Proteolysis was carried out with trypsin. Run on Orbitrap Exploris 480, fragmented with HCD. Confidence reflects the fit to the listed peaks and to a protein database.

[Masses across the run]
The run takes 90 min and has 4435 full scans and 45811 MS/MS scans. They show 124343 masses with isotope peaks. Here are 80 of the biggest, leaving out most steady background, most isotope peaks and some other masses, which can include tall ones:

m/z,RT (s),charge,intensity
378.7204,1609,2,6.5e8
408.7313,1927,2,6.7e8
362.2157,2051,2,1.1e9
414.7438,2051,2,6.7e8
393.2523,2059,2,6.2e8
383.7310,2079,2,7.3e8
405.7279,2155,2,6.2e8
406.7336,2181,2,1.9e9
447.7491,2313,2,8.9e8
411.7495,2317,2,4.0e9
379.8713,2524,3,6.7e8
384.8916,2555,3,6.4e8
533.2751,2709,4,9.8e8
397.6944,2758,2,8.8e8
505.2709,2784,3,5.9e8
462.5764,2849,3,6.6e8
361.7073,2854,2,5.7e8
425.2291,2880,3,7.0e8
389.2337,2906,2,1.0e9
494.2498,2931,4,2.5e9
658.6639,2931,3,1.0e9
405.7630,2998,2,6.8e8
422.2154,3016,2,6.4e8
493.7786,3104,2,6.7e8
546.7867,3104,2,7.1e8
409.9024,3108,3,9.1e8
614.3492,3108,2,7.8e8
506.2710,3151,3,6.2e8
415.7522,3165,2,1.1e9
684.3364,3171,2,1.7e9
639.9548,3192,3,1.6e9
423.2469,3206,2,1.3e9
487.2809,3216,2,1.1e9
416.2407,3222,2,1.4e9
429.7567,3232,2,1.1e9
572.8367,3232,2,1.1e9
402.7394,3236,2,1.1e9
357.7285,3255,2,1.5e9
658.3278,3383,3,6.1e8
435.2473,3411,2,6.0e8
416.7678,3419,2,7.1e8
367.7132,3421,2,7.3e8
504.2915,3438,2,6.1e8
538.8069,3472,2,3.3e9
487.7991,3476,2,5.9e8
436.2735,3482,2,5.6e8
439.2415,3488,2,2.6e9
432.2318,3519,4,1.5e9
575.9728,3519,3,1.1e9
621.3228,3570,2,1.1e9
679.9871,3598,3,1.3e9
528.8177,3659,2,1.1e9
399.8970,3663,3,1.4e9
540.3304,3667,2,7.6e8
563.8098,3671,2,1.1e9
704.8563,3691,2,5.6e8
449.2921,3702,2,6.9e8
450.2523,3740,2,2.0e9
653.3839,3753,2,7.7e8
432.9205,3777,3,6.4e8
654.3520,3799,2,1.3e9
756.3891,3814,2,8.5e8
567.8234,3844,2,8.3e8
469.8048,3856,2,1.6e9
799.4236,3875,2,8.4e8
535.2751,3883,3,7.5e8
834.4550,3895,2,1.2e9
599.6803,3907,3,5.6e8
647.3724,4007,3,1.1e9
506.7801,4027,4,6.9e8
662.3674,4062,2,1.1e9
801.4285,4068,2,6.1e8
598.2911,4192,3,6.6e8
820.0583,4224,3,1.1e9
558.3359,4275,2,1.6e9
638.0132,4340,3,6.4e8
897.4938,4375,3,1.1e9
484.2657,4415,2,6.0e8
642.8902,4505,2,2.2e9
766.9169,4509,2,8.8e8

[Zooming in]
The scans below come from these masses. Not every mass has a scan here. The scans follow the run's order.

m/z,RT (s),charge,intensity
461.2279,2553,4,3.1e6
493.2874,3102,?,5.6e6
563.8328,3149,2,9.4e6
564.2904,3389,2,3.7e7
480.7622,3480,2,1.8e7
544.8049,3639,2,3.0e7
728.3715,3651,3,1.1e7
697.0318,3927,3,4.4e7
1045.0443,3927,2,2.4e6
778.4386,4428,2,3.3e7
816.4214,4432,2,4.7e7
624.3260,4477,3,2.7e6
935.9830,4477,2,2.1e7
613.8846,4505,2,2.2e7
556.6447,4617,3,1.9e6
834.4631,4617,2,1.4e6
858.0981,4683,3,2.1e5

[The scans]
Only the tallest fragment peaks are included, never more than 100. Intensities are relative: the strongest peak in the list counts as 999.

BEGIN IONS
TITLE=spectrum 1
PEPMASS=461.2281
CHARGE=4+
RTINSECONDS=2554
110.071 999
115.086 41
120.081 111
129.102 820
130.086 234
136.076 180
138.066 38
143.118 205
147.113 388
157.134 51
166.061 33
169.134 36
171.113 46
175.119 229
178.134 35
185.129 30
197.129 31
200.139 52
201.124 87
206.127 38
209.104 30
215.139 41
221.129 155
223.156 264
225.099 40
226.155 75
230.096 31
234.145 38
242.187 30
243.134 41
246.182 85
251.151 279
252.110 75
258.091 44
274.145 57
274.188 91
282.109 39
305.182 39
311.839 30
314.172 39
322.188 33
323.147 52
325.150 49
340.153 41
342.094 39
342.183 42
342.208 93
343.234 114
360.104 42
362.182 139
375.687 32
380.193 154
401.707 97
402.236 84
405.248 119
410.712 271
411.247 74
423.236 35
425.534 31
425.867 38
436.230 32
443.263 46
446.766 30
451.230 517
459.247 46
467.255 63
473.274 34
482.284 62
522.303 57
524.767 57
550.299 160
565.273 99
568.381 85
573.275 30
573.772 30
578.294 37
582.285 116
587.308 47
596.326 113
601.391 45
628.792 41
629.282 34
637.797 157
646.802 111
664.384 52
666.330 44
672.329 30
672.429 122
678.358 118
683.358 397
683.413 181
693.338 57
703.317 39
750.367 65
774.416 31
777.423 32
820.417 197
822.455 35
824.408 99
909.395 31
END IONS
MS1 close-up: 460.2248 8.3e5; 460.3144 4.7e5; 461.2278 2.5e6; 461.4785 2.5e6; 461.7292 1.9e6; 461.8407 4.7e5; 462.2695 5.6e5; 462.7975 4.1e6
Peptide: HIEAVEDDLHSNAHVR
Match confidence: secure, 99%
Runners-up: n/a
Peak identities:
110.071  imm H
143.118  internal AV-CO
171.113  internal AV
175.119  y1
206.127  y3²⁺
209.104  internal AH
215.139  internal IE-CO
223.156  a2
225.099  internal HS
243.134  internal IE
251.151  b2
274.145  y7³⁺
274.188  y2
311.839  y8³⁺
314.172  internal IEA
323.147  internal NAH
342.094  internal EDD-H2O
342.183  y6²⁺
360.104  internal EDD
362.182  b3-H2O
380.193  b3
401.707  y7-H2O²⁺
410.712  y7²⁺
411.247  y3
423.236  a4
451.230  b4
467.255  y8²⁺
482.284  y4
522.303  a5
524.767  y9²⁺
550.299  b5
573.275  y10-H2O²⁺
573.772  y10-NH3²⁺
582.285  y10²⁺
596.326  y5
637.797  y11-H2O²⁺
646.802  y11²⁺
666.330  y6-NH3
683.358  y6
820.417  y7
909.395  b8

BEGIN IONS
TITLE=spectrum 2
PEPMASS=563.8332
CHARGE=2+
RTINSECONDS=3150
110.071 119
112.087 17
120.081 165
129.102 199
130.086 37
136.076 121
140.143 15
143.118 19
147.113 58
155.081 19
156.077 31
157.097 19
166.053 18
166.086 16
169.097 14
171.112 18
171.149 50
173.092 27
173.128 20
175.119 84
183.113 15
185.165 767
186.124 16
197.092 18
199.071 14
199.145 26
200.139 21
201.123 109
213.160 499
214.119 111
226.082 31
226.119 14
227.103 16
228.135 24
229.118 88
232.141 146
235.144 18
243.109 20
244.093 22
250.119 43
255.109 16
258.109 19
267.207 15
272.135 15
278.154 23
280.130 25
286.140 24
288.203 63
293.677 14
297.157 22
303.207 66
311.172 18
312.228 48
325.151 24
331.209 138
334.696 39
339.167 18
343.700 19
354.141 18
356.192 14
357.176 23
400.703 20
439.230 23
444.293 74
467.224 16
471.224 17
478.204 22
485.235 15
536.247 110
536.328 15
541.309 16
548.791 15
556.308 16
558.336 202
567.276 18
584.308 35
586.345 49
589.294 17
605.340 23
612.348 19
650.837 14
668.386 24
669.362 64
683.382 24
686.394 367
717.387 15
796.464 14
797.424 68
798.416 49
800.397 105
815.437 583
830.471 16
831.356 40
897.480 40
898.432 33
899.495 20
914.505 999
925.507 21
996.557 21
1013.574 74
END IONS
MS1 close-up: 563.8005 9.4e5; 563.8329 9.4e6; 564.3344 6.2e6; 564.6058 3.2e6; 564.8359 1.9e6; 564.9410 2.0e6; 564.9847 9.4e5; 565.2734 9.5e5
Peptide: LVVEQNIVGR
Match confidence: secure, 99%
Runners-up: n/a
Peak identities:
112.087  imm R-NH3
129.102  internal VG-CO
157.097  internal VG
171.149  internal VV-CO
175.119  y1
185.165  a2
199.145  internal VV
200.139  internal NI-CO
201.123  internal VE-CO
213.160  b2
228.135  internal NI
229.118  internal VE
232.141  y2
243.109  internal QN
258.109  internal EQ
312.228  b3
331.209  y3
339.167  internal VEQ-H2O
343.700  y6²⁺
356.192  internal QNI
357.176  internal VEQ
444.293  y4
485.235  internal EQNI
541.309  y5-NH3
558.336  y5
669.362  y6-NH3
686.394  y6
797.424  y7-H2O
798.416  y7-NH3
815.437  y7
897.480  y8-NH3
914.505  y8
1013.574  y9

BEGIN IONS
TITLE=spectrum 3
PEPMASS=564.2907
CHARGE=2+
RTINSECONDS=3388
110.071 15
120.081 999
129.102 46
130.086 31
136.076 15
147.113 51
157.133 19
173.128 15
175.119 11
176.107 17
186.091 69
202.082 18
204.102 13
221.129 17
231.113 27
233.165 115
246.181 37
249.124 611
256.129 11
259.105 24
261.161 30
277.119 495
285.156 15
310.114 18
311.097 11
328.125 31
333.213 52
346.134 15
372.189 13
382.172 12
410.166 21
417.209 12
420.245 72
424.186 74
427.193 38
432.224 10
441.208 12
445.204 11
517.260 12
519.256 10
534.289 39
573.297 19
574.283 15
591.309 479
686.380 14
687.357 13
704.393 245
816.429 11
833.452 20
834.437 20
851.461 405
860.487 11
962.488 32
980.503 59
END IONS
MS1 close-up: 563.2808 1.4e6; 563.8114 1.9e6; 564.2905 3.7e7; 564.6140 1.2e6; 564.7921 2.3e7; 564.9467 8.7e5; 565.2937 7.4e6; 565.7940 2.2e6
Peptide: FEFIGNSSVK
Match confidence: secure, 99%
Runners-up: n/a
Peak identities:
120.081  imm F
129.102  y1-H2O
130.086  y1-NH3
147.113  y1
202.082  internal NS
233.165  internal FI-CO
246.181  y2
249.124  a2
259.105  b2-H2O
261.161  internal FI
277.119  b2
285.156  internal IGN
333.213  y3
346.134  internal GNSS
372.189  internal IGNS
420.245  y4
424.186  b3
432.224  internal FIGN
517.260  y5-NH3
519.256  b4-H2O
534.289  y5
573.297  y6-H2O
574.283  y6-NH3
591.309  y6
686.380  y7-H2O
704.393  y7
833.452  y8-H2O
834.437  y8-NH3
851.461  y8
962.488  y9-H2O
980.503  y9

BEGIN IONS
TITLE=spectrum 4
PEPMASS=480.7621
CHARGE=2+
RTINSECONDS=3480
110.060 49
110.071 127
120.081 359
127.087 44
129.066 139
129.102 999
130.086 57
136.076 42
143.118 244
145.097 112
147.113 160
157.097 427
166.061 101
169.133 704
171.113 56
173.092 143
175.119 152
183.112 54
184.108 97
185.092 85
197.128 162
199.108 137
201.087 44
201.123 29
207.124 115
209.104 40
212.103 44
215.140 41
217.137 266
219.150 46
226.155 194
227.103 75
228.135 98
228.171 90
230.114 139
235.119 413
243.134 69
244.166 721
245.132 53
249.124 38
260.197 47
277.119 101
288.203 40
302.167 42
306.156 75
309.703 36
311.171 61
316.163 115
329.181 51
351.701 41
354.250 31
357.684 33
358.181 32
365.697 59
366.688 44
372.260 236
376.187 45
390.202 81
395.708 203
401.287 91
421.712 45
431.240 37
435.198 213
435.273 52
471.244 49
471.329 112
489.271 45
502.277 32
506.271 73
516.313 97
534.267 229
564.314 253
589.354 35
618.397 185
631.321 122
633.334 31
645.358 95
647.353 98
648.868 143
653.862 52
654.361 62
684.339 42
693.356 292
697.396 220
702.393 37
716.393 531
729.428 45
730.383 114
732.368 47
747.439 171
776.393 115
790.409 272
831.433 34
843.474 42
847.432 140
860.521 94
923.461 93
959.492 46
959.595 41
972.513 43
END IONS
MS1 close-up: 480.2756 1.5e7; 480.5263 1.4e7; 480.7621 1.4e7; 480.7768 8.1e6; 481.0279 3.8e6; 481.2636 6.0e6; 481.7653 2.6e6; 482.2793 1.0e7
Peptide: LMAEDILR
Match confidence: probable, 90%
Runners-up: n/a
Peak identities:
175.119  y1
217.137  a2
245.132  b2
288.203  y2
401.287  y3
516.313  y4
645.358  y5
716.393  y6
847.432  y7
Likely co-fragmented peptide: VGATPVPHAEVLEFVKPK, 4+, precursor 480.28. Ions: y1 147.113, b2 157.097, b3 228.135, y2 244.166, b4 329.181, y3 372.260, y4 471.329, y5 618.397, y6 747.439, y7 860.521, b10 959.492, y8 959.595

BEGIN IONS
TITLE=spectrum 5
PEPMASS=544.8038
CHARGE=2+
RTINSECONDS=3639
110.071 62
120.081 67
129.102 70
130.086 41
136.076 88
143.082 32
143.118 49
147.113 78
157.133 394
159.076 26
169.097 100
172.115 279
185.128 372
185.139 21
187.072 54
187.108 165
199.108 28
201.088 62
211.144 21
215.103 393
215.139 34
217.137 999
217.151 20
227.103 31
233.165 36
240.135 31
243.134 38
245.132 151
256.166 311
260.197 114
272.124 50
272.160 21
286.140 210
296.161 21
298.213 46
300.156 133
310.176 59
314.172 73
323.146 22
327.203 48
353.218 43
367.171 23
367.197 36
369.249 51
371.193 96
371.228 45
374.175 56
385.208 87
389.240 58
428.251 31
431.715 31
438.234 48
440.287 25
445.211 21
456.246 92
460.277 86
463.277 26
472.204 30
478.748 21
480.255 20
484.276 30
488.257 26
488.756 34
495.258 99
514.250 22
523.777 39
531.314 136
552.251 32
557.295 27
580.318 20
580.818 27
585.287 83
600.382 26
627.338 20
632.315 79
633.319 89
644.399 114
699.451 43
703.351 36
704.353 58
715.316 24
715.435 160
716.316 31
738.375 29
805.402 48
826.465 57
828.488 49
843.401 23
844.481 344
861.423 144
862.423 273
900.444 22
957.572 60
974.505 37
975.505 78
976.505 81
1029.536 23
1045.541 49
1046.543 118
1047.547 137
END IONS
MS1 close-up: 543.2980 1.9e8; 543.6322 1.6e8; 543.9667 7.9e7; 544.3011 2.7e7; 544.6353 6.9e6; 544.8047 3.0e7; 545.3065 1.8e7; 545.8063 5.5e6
Peptide: MIEALAAELK
Match confidence: secure, 99%
Runners-up: n/a
Peak identities:
129.102  y1-H2O
130.086  y1-NH3
147.113  y1
217.137  a2
245.132  b2
256.166  internal ALA
260.197  y2
272.124  internal AAE
296.161  internal IEA-H2O
314.172  internal IEA
327.203  internal ALAA
371.228  y3-H2O
374.175  b3
385.208  internal EALA
389.240  y3
445.211  b4
460.277  y4
531.314  y5
644.399  y6
715.435  y7
826.465  y8-H2O
844.481  y8
Likely co-fragmented peptide: VDALAIAIGTAHGQYK, 3+, precursor 543.30. Ions: b2 215.103, b3 286.140, y2 310.176, y3 438.234, y4 495.258, y5 632.315, y6 703.351, y8 861.423, y9 974.505, y10 1045.541

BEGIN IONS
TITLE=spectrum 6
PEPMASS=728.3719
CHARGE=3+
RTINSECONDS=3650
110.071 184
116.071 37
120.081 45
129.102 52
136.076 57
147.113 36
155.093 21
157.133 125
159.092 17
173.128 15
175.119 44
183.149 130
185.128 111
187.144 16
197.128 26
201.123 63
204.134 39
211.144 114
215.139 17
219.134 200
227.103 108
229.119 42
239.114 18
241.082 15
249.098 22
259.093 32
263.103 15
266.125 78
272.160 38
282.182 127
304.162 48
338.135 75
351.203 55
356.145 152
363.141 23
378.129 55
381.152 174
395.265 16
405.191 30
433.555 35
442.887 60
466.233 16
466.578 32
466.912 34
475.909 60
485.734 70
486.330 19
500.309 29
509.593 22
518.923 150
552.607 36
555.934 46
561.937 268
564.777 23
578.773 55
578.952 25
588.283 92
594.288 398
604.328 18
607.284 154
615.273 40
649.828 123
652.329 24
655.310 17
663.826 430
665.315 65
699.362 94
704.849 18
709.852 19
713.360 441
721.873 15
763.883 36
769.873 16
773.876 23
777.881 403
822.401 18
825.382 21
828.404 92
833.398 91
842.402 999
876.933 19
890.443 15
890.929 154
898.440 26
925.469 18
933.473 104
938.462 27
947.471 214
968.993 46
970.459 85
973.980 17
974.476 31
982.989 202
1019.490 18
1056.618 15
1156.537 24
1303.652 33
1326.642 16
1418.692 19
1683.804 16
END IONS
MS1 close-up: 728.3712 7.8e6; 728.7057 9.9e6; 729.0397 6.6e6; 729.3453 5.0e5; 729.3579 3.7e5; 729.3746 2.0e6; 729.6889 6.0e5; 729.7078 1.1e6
Peptide: HQDQRPAHWGLVEEPLALS
Match confidence: secure, 99%
Runners-up: n/a
Peak identities:
110.071  imm H
157.133  internal LA-CO
159.092  imm W
183.149  internal PL-CO
185.128  internal LA
201.123  y2-H2O
211.144  internal PL
219.134  y2
227.103  internal EP
229.119  internal VE
241.082  internal EE-H2O
249.098  b2-NH3
259.093  internal EE
266.125  b2
272.160  y3-H2O
282.182  internal PLA
338.135  internal EEP-H2O
356.145  internal EEP
363.141  b3-H2O
381.152  b3
395.265  internal PLAL
485.734  b8²⁺
500.309  y5
578.773  b9²⁺
607.284  b10²⁺
655.310  b11-NH3²⁺
663.826  b11²⁺
665.315  b5
704.849  b12-NH3²⁺
713.360  b12²⁺
777.881  b13²⁺
833.398  b7
842.402  b14²⁺
890.929  b15²⁺
938.462  b16-H2O²⁺
947.471  b16²⁺
970.459  b8
973.980  b17-H2O²⁺
974.476  b17-NH3²⁺
982.989  b17²⁺
1156.537  b9
1326.642  b11
1683.804  b14

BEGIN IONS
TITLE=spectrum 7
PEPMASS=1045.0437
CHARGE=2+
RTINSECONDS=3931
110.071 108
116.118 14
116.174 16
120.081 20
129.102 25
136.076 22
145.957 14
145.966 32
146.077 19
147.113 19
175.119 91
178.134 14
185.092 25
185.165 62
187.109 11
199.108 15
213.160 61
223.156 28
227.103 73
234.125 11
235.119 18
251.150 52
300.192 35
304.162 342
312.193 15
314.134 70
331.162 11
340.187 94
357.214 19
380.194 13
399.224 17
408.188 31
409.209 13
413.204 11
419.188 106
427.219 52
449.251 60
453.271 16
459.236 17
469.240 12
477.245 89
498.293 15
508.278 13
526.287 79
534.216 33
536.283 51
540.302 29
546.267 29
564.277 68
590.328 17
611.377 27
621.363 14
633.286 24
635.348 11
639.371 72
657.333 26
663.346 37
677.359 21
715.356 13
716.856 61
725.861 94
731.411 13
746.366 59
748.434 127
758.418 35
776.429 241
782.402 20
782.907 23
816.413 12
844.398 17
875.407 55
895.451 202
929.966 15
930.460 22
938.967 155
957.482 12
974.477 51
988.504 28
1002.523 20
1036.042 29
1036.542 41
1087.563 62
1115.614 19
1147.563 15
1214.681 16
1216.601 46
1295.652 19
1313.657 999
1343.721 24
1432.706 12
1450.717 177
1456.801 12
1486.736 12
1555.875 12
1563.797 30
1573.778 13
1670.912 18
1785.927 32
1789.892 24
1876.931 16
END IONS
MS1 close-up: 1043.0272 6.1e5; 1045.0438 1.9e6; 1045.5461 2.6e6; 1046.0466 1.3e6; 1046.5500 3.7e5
Peptide: IVSPELHPELVELVDDER
Match confidence: secure, 99%
Runners-up: n/a
Peak identities:
110.071  imm H
175.119  y1
185.092  internal SP
185.165  a2
187.109  internal VS
199.108  internal PE-CO
213.160  b2
223.156  internal LH-CO
227.103  internal PE
235.119  internal HP
251.150  internal LH
300.192  b3
304.162  y2
314.134  internal SPE
340.187  internal PEL
380.194  internal ELH
413.204  internal VSPE
419.188  y3
427.219  internal SPEL
477.245  internal PELH
498.293  a5
508.278  b5-H2O
526.287  b5
534.216  y4
611.377  a6
621.363  b6-H2O
633.286  y5
639.371  b6
657.333  y11²⁺
716.856  y12-H2O²⁺
725.861  y12²⁺
746.366  y6
748.434  a7
758.418  b7-H2O
776.429  b7
782.402  y13²⁺
782.907  y13²⁺ M+1
875.407  y7
895.451  y15²⁺
929.966  y16-H2O²⁺
930.460  y16-NH3²⁺
938.967  y16²⁺
974.477  y8
988.504  y17²⁺
1002.523  b9
1036.042  prec-H2O²⁺
1036.542  prec-H2O²⁺ M+1
1087.563  y9
1115.614  b10
1214.681  b11
1216.601  y10
1295.652  y11-H2O
1313.657  y11
1343.721  b12
1432.706  y12-H2O
1450.717  y12
1456.801  b13
1555.875  b14
1563.797  y13
1670.912  b15
1785.927  b16
1789.892  y15
1876.931  y16

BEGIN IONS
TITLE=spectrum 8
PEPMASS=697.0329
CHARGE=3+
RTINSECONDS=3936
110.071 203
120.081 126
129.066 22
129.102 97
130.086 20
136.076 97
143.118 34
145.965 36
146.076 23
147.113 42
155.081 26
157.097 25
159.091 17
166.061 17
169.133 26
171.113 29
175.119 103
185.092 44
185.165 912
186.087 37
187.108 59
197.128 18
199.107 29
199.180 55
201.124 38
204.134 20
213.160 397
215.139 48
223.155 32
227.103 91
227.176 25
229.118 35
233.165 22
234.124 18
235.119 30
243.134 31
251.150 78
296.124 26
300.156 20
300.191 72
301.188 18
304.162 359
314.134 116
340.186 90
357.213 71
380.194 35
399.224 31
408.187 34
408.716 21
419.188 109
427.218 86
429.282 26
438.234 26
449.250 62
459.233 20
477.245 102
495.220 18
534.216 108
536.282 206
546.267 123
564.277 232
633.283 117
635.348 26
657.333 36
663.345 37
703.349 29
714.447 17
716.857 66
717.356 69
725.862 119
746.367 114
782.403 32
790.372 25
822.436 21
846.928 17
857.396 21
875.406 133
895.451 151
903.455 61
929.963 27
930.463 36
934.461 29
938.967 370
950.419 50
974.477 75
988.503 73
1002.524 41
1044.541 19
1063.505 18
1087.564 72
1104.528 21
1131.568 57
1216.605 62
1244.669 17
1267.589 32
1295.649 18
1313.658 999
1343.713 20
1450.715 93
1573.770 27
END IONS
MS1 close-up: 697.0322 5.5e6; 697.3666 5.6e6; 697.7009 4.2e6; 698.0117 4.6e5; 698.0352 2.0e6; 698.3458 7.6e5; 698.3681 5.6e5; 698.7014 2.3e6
The same neutral mass as scan 7, in a different charge state and at about the same time. Shared peaks include scan 7's y11, y11²⁺, y12, y12²⁺, y13²⁺, y15²⁺, y16²⁺ and y17²⁺.
Peptide: IVSPELHPELVELVDDER
Match confidence: secure, 99%
Runners-up: n/a
Peak identities:
110.071  imm H
157.097  internal SP-CO
175.119  y1
185.092  internal SP
185.165  a2
187.108  internal VS
199.107  internal PE-CO
201.124  internal VE-CO
213.160  b2
215.139  internal EL-CO
223.155  internal LH-CO
227.103  internal PE
229.118  internal VE
235.119  internal HP
243.134  internal EL
251.150  internal LH
296.124  internal SPE-H2O
300.191  b3
304.162  y2
314.134  internal SPE
340.186  internal PEL
380.194  internal ELH
419.188  y3
427.218  internal SPEL
477.245  internal PELH
534.216  y4
633.283  y5
657.333  y11²⁺
716.857  y12-H2O²⁺
717.356  y12-H2O²⁺ M+1
725.862  y12²⁺
746.367  y6
782.403  y13²⁺
846.928  y14²⁺
857.396  y7-H2O
875.406  y7
895.451  y15²⁺
929.963  y16-H2O²⁺
930.463  y16-H2O²⁺ M+1
938.967  y16²⁺
974.477  y8
988.503  y17²⁺
1002.524  b9
1087.564  y9
1216.605  y10
1295.649  y11-H2O
1313.658  y11
1343.713  b12
1450.715  y12

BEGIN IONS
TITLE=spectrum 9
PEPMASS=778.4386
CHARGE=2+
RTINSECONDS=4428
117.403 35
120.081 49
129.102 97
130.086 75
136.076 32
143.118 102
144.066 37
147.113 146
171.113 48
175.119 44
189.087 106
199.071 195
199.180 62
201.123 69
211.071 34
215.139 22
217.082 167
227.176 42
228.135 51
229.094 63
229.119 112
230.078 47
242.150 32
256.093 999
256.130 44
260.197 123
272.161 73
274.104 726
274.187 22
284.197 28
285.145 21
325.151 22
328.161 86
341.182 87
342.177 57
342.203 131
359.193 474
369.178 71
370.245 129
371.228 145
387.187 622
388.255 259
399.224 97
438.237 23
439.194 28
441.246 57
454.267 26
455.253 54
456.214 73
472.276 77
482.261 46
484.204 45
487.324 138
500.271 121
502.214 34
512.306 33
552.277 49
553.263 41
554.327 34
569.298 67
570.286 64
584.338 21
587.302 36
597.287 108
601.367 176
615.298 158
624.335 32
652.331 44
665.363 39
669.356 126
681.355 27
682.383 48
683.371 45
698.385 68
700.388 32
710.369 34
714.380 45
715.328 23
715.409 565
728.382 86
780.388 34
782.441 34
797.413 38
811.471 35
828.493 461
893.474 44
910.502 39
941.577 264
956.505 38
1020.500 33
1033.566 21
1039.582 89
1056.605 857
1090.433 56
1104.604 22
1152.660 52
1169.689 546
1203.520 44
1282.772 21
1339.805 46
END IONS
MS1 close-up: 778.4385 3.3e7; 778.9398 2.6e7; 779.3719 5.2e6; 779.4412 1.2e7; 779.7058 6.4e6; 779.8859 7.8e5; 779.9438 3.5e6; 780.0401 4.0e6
Peptide: DTGLIDLINNVQLK
Match confidence: secure, 99%
Runners-up: n/a
Peak identities:
129.102  y1-H2O
130.086  y1-NH3
143.118  internal GL-CO
147.113  y1
171.113  internal GL
189.087  a2
199.071  b2-H2O
199.180  internal LI-CO
201.123  internal ID-CO
217.082  b2
227.176  internal LI
228.135  internal IN
229.094  internal NN
229.119  internal ID
242.150  internal QL
256.093  b3-H2O
260.197  y2
272.161  internal TGL
274.104  b3
284.197  internal GLI
328.161  internal NNV
342.177  internal INN
342.203  internal LID
359.193  a4
369.178  b4-H2O
370.245  y3-H2O
371.228  y3-NH3
387.187  b4
388.255  y3
399.224  internal GLID
441.246  internal INNV
472.276  a5
482.261  b5-H2O
487.324  y4
500.271  b5
584.338  y5-NH3
587.302  a6
597.287  b6-H2O
601.367  y5
615.298  b6
698.385  y6-NH3
700.388  a7
710.369  b7-H2O
715.409  y6
728.382  b7
811.471  y7-NH3
828.493  y7
941.577  y8
1039.582  y9-NH3
1056.605  y9
1152.660  y10-NH3
1169.689  y10
1282.772  y11
1339.805  y12

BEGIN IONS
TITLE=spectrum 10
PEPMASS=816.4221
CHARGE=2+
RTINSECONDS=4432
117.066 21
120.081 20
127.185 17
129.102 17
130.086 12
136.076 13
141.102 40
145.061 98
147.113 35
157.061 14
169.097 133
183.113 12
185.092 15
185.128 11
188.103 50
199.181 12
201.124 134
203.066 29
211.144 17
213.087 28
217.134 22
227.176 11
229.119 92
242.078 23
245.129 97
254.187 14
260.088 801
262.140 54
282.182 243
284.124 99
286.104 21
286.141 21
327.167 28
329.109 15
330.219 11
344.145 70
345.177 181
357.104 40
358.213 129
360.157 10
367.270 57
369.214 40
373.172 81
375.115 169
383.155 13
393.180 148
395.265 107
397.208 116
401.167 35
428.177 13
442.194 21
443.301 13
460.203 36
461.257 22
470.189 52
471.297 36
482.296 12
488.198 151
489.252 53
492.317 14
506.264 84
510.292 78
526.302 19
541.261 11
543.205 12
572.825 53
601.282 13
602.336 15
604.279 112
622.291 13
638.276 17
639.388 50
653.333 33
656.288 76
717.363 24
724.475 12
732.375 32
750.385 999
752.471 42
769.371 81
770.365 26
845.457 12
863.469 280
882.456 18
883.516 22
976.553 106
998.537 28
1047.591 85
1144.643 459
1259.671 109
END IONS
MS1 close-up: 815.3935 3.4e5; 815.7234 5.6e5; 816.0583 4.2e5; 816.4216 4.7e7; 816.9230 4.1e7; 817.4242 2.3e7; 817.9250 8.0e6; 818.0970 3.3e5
Peptide: SGDIDPAIIPFIMDK
Match confidence: secure, 99%
Runners-up: n/a
Peak identities:
117.066  a2
120.081  imm F
129.102  y1-H2O
130.086  y1-NH3
141.102  internal PA-CO
145.061  b2
147.113  y1
169.097  internal PA
185.092  internal DP-CO
185.128  internal AI
199.181  internal II-CO
201.124  internal DI-CO
211.144  internal IP
213.087  internal DP
217.134  internal PF-CO
227.176  internal II
229.119  internal DI
242.078  b3-H2O
245.129  internal PF
260.088  b3
262.140  y2
282.182  internal PAI
284.124  internal DPA
286.141  internal GDI
344.145  internal DID
345.177  a4
358.213  internal IPF
360.157  internal IMD
373.172  b4
393.180  y3
395.265  internal PAII
397.208  internal IDPA
401.167  internal GDID
460.203  a5
470.189  b5-H2O
471.297  internal IIPF
488.198  b5
489.252  internal PFIM
492.317  internal PAIIP
506.264  y4
572.825  y10²⁺
604.279  internal PFIMD
638.276  b7-H2O
639.388  internal PAIIPF
653.333  y5
656.288  b7
732.375  y6-H2O
750.385  y6
769.371  b8
845.457  y7-H2O
863.469  y7
882.456  b9
976.553  y8
1047.591  y9
1144.643  y10
1259.671  y11

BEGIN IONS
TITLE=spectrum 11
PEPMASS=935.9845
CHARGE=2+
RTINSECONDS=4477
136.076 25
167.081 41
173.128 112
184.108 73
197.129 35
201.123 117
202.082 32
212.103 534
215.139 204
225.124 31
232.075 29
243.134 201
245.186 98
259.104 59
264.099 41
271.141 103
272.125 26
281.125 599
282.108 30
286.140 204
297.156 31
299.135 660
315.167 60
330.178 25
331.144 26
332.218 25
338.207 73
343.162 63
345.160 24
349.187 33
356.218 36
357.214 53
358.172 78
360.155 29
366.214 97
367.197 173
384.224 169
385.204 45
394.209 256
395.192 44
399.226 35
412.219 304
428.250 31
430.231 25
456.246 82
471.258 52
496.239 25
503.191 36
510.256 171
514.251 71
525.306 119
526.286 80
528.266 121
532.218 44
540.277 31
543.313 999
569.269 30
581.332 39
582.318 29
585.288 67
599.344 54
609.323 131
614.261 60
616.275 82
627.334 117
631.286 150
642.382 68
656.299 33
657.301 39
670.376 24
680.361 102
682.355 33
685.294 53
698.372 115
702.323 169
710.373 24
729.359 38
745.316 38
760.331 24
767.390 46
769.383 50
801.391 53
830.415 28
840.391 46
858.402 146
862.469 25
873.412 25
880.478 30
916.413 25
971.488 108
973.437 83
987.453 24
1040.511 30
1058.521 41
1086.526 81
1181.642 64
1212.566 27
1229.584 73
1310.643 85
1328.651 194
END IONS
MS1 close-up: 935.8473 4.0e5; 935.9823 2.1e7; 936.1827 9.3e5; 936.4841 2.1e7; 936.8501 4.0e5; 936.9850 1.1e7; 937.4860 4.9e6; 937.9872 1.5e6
Peptide: EILGDVAC[Carbamidomethyl]ISGNVPNSLL
Match confidence: secure, 99%
Runners-up: n/a
Peak identities:
215.139  a2
225.124  b2-H2O
243.134  b2
245.186  y2
259.104  internal SGN
271.141  internal GNV
272.125  internal GDV
281.125  internal PNS-H2O
286.140  internal LGD
297.156  internal NSL-H2O
299.135  internal PNS
315.167  internal NSL
331.144  internal VAC[Carbamidomethyl]
332.218  y3
338.207  b3-H2O
343.162  internal GDVA
345.160  internal AC[Carbamidomethyl]I
356.218  b3
358.172  internal SGNV
399.226  internal ILGD
412.219  internal PNSL
428.250  y4-H2O
510.256  b5-H2O
525.306  y5-H2O
526.286  y5-NH3
528.266  b5
543.313  y5
599.344  a6
609.323  b6-H2O
627.334  b6
642.382  y6
670.376  a7
680.361  b7-H2O
698.372  b7
840.391  b8-H2O
858.402  b8
971.488  b9
1040.511  b10-H2O
1058.521  b10
1212.566  b12-NH3
1229.584  b12
1310.643  b13-H2O
1328.651  b13

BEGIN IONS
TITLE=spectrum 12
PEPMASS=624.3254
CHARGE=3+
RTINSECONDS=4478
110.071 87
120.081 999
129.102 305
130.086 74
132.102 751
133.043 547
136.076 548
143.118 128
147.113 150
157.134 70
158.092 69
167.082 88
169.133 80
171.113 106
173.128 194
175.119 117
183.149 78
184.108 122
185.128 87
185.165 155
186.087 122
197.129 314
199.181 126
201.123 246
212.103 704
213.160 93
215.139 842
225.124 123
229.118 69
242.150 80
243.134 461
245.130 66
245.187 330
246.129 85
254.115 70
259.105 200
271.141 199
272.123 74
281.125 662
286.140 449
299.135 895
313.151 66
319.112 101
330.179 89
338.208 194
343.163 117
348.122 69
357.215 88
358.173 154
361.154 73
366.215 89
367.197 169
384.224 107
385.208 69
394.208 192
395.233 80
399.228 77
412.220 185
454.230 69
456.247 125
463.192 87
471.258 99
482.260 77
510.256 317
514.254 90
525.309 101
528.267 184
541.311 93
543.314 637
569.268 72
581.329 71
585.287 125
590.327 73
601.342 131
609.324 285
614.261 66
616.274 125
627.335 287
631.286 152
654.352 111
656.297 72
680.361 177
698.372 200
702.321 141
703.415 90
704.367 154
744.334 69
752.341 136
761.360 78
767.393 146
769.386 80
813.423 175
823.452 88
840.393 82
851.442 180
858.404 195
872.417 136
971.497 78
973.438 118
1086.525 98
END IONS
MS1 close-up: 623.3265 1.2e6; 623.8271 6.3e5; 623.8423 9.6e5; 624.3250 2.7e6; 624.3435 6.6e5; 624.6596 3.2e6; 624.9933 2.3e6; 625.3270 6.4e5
Same neutral mass as scan 11, in a different charge state and at about the same time. Shared peaks include that scan's b2, b5, b6, b7, b8, b9, y2 and y5.
Peptide: EILGDVAC[Carbamidomethyl]ISGNVPNSLL
Match confidence: secure, 99%
Runners-up: n/a
Peak identities:
132.102  y1
133.043  imm C(cam)
215.139  a2
225.124  b2-H2O
243.134  b2
245.187  y2
259.105  internal SGN
271.141  internal GNV
272.123  internal GDV
281.125  internal PNS-H2O
286.140  internal LGD
299.135  internal PNS
338.208  b3-H2O
343.163  internal GDVA
358.173  internal SGNV
361.154  internal C[Carbamidomethyl]IS
385.208  internal LGDV
395.233  b4-H2O
412.220  internal PNSL
510.256  b5-H2O
525.309  y5-H2O
528.267  b5
543.314  y5
609.324  b6-H2O
627.335  b6
680.361  b7-H2O
698.372  b7
840.393  b8-H2O
858.404  b8
971.497  b9

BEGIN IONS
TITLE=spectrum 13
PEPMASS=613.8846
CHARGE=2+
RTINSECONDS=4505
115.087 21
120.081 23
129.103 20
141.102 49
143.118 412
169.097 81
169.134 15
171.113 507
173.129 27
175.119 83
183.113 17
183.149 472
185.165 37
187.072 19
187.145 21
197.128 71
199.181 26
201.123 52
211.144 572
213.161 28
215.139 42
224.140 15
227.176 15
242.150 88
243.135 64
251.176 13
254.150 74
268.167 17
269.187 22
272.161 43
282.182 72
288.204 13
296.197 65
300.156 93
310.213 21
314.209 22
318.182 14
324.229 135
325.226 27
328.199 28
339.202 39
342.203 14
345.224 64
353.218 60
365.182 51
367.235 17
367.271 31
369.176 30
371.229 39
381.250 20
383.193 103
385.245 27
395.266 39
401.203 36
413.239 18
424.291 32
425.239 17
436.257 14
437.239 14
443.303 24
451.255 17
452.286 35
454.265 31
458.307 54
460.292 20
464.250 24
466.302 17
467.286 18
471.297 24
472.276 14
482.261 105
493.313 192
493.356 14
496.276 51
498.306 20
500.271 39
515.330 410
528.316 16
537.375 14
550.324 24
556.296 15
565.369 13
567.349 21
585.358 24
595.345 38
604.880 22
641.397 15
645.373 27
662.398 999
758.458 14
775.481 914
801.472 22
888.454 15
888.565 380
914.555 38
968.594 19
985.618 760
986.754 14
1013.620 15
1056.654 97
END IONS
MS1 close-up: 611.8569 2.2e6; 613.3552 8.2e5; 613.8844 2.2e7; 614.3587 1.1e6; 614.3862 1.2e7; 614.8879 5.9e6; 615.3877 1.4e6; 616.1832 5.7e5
Peptide: GLAPLIFGLGIR
Match confidence: secure, 99%
Runners-up: n/a
Peak identities:
120.081  imm F
141.102  internal AP-CO
143.118  a2
169.097  internal AP
171.113  b2
175.119  y1
183.149  internal PL-CO
199.181  internal LI-CO
211.144  internal PL
224.140  b3-H2O
227.176  internal LI
242.150  b3
282.182  internal LAP
288.204  y2
318.182  internal IFG
324.229  internal PLI
328.199  y3-NH3
339.202  b4
345.224  y3
395.266  internal LAPL
424.291  a5
452.286  b5
458.307  y4
471.297  internal PLIF
493.313  y9²⁺
498.306  y5-NH3
515.330  y5
528.316  internal PLIFG
537.375  a6
565.369  b6
604.880  prec-H2O²⁺
641.397  internal PLIFGL
645.373  y6-NH3
662.398  y6
758.458  y7-NH3
775.481  y7
888.565  y8
968.594  y9-NH3
985.618  y9
1056.654  y10

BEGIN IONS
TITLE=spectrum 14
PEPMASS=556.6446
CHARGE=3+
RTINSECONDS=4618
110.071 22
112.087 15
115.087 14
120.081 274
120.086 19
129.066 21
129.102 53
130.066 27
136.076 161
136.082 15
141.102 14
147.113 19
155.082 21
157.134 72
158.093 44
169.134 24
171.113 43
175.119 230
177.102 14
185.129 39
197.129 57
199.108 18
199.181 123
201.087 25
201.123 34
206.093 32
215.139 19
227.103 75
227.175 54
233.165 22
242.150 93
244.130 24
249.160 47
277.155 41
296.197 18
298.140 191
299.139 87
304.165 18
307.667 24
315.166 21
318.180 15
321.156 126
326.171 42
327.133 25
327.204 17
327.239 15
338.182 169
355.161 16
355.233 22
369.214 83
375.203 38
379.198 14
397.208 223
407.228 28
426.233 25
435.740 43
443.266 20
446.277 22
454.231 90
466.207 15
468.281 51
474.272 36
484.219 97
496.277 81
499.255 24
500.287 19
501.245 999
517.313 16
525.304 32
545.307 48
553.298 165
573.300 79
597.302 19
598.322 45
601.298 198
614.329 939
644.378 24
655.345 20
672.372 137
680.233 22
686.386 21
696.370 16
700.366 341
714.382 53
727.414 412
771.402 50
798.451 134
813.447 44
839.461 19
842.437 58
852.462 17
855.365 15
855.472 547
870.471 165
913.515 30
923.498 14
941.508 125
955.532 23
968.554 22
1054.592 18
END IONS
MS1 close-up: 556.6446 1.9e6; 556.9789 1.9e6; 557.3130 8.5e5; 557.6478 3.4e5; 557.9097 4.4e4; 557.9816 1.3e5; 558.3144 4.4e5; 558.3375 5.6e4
Peptide: VPEAVGFLGALIYYR
Match confidence: probable, 95%
Runners-up: n/a
Peak identities:
112.087  imm R-NH3
120.081  imm F
129.066  internal GA
136.076  imm Y
157.134  internal AL-CO
158.093  y1-NH3
169.134  a2
171.113  internal AV
175.119  y1
185.129  internal AL
197.129  b2
199.108  internal PE-CO
199.181  internal LI-CO
201.087  internal EA
227.103  internal PE
227.175  internal LI
242.150  internal LGA
249.160  internal IY-CO
277.155  internal IY
298.140  internal PEA
299.139  internal YY-CO
304.165  internal VGF
307.667  y4²⁺
318.180  internal GFL
321.156  y2-NH3
326.171  b3
327.133  internal YY
338.182  y2
355.233  internal LGAL
369.214  a4
375.203  internal AVGF
379.198  b4-H2O
397.208  b4
454.231  internal PEAVG
468.281  a5
484.219  y3-NH3
496.277  b5
501.245  y3
525.304  a6
553.298  b6
597.302  y4-NH3
601.298  internal PEAVGF
614.329  y4
672.372  a7
700.366  b7
727.414  y5
798.451  y6
813.447  b8
852.462  b9-H2O
855.472  y7
870.471  b9
913.515  a10
923.498  b10-H2O
941.508  b10
968.554  y8
1054.592  b11

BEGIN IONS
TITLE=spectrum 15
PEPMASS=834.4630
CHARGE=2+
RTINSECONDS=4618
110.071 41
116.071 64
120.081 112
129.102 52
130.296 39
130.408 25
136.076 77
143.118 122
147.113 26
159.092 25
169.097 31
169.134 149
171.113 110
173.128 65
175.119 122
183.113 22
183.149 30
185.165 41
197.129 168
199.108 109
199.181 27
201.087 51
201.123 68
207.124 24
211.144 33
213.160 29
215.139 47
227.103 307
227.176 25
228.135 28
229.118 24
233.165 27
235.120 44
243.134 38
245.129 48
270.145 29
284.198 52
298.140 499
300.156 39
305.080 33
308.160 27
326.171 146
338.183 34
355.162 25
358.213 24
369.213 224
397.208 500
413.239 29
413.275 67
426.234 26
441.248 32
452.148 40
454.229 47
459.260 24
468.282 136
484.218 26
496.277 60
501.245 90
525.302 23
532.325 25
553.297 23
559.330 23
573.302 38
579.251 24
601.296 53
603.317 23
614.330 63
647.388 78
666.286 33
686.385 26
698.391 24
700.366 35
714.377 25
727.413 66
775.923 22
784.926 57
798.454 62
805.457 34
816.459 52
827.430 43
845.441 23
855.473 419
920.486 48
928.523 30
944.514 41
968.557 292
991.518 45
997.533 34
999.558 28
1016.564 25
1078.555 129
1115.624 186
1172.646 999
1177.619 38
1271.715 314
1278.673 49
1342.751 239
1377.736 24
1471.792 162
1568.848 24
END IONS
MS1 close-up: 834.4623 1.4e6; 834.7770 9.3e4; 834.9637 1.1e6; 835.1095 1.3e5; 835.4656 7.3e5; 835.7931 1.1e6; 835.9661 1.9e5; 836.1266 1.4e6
The same neutral mass as scan 14, at another charge and at about the same time. Shared peaks include scan 14's y1, y2, y3, y4, y5, y6, y7 and y8.
Peptide: VPEAVGFLGALIYYR
Match confidence: secure, 99%
Runners-up: n/a
Peak identities:
120.081  imm F
136.076  imm Y
143.118  internal AV-CO
169.134  a2
171.113  internal AV
175.119  y1
197.129  b2
199.108  internal PE-CO
199.181  internal LI-CO
201.087  internal EA
227.103  internal PE
227.176  internal LI
228.135  internal AVG
298.140  internal PEA
300.156  internal EAV
308.160  b3-H2O
326.171  b3
338.183  y2
369.213  a4
397.208  b4
454.229  internal PEAVG
468.282  a5
484.218  y3-NH3
496.277  b5
501.245  y3
525.302  a6
553.297  b6
601.296  internal PEAVGF
614.330  y4
700.366  b7
727.413  y5
775.923  y14-H2O²⁺
784.926  y14²⁺
798.454  y6
855.473  y7
968.557  y8
1115.624  y9
1172.646  y10
1271.715  y11
1342.751  y12
1471.792  y13
1568.848  y14

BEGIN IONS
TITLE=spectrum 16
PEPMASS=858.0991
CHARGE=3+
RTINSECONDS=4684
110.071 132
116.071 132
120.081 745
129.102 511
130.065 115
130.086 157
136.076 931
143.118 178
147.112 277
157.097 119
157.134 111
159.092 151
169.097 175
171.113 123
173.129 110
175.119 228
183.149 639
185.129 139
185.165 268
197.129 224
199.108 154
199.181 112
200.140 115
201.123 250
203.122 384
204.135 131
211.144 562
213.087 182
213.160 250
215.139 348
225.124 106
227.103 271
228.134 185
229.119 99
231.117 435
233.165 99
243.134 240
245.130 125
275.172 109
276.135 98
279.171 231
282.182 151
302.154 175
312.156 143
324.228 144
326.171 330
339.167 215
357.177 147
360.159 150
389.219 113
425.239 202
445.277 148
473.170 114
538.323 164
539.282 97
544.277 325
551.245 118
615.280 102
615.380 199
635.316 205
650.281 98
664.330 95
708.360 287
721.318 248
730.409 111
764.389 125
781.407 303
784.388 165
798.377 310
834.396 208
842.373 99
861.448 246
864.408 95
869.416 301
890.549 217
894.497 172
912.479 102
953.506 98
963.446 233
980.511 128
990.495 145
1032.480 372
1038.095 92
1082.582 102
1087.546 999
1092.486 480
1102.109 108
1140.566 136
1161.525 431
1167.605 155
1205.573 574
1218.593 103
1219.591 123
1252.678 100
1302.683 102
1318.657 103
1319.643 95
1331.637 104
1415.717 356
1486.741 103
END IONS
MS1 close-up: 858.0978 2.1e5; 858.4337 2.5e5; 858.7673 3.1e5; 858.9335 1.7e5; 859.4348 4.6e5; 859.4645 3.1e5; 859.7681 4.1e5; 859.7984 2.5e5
Peptide: ELNPDLVIMDITMPEMDGIQAVK
Match confidence: secure, 99%
Runners-up: n/a
Peak identities:
129.102  y1-H2O
130.086  y1-NH3
147.112  y1
215.139  a2
225.124  b2-H2O
243.134  b2
326.171  internal PDL
339.167  b3-H2O
357.177  b3
360.159  internal IMD
425.239  internal PDLV
445.277  y4
473.170  internal PEMD
538.323  internal PDLVI
544.277  y10²⁺
551.245  b5-H2O
615.380  y6
664.330  b6-H2O
708.360  y13-NH3²⁺
730.409  y7
764.389  b7-NH3
781.407  b7
861.448  y8
894.497  b8
990.495  y9
1087.546  y10
1140.566  b10
1218.593  y11
1219.591  y11 M+1
1319.643  y12
1415.717  y13-NH3
Likely co-fragmented peptide: MVAPIIEELADEMAGK, 2+, precursor 858.93. Ions: y2 204.135, b2 231.117, y3 275.172, b3 302.154, y6 650.281, y7 721.318, y9 963.446, y10 1092.486, y11 1205.573, y12 1318.657, y14 1486.741

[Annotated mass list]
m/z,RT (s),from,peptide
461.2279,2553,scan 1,HIEAVEDDLHSNAHVR
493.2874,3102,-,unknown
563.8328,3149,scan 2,LVVEQNIVGR
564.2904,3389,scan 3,FEFIGNSSVK
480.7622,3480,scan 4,LMAEDILR
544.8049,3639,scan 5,MIEALAAELK
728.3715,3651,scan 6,HQDQRPAHWGLVEEPLALS
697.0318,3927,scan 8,IVSPELHPELVELVDDER
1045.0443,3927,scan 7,IVSPELHPELVELVDDER
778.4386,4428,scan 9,DTGLIDLINNVQLK
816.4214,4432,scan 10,SGDIDPAIIPFIMDK
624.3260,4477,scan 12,EILGDVAC[Carbamidomethyl]ISGNVPNSLL
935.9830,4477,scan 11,EILGDVAC[Carbamidomethyl]ISGNVPNSLL
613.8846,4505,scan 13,GLAPLIFGLGIR
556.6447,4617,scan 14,VPEAVGFLGALIYYR
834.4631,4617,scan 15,VPEAVGFLGALIYYR
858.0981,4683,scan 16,ELNPDLVIMDITMPEMDGIQAVK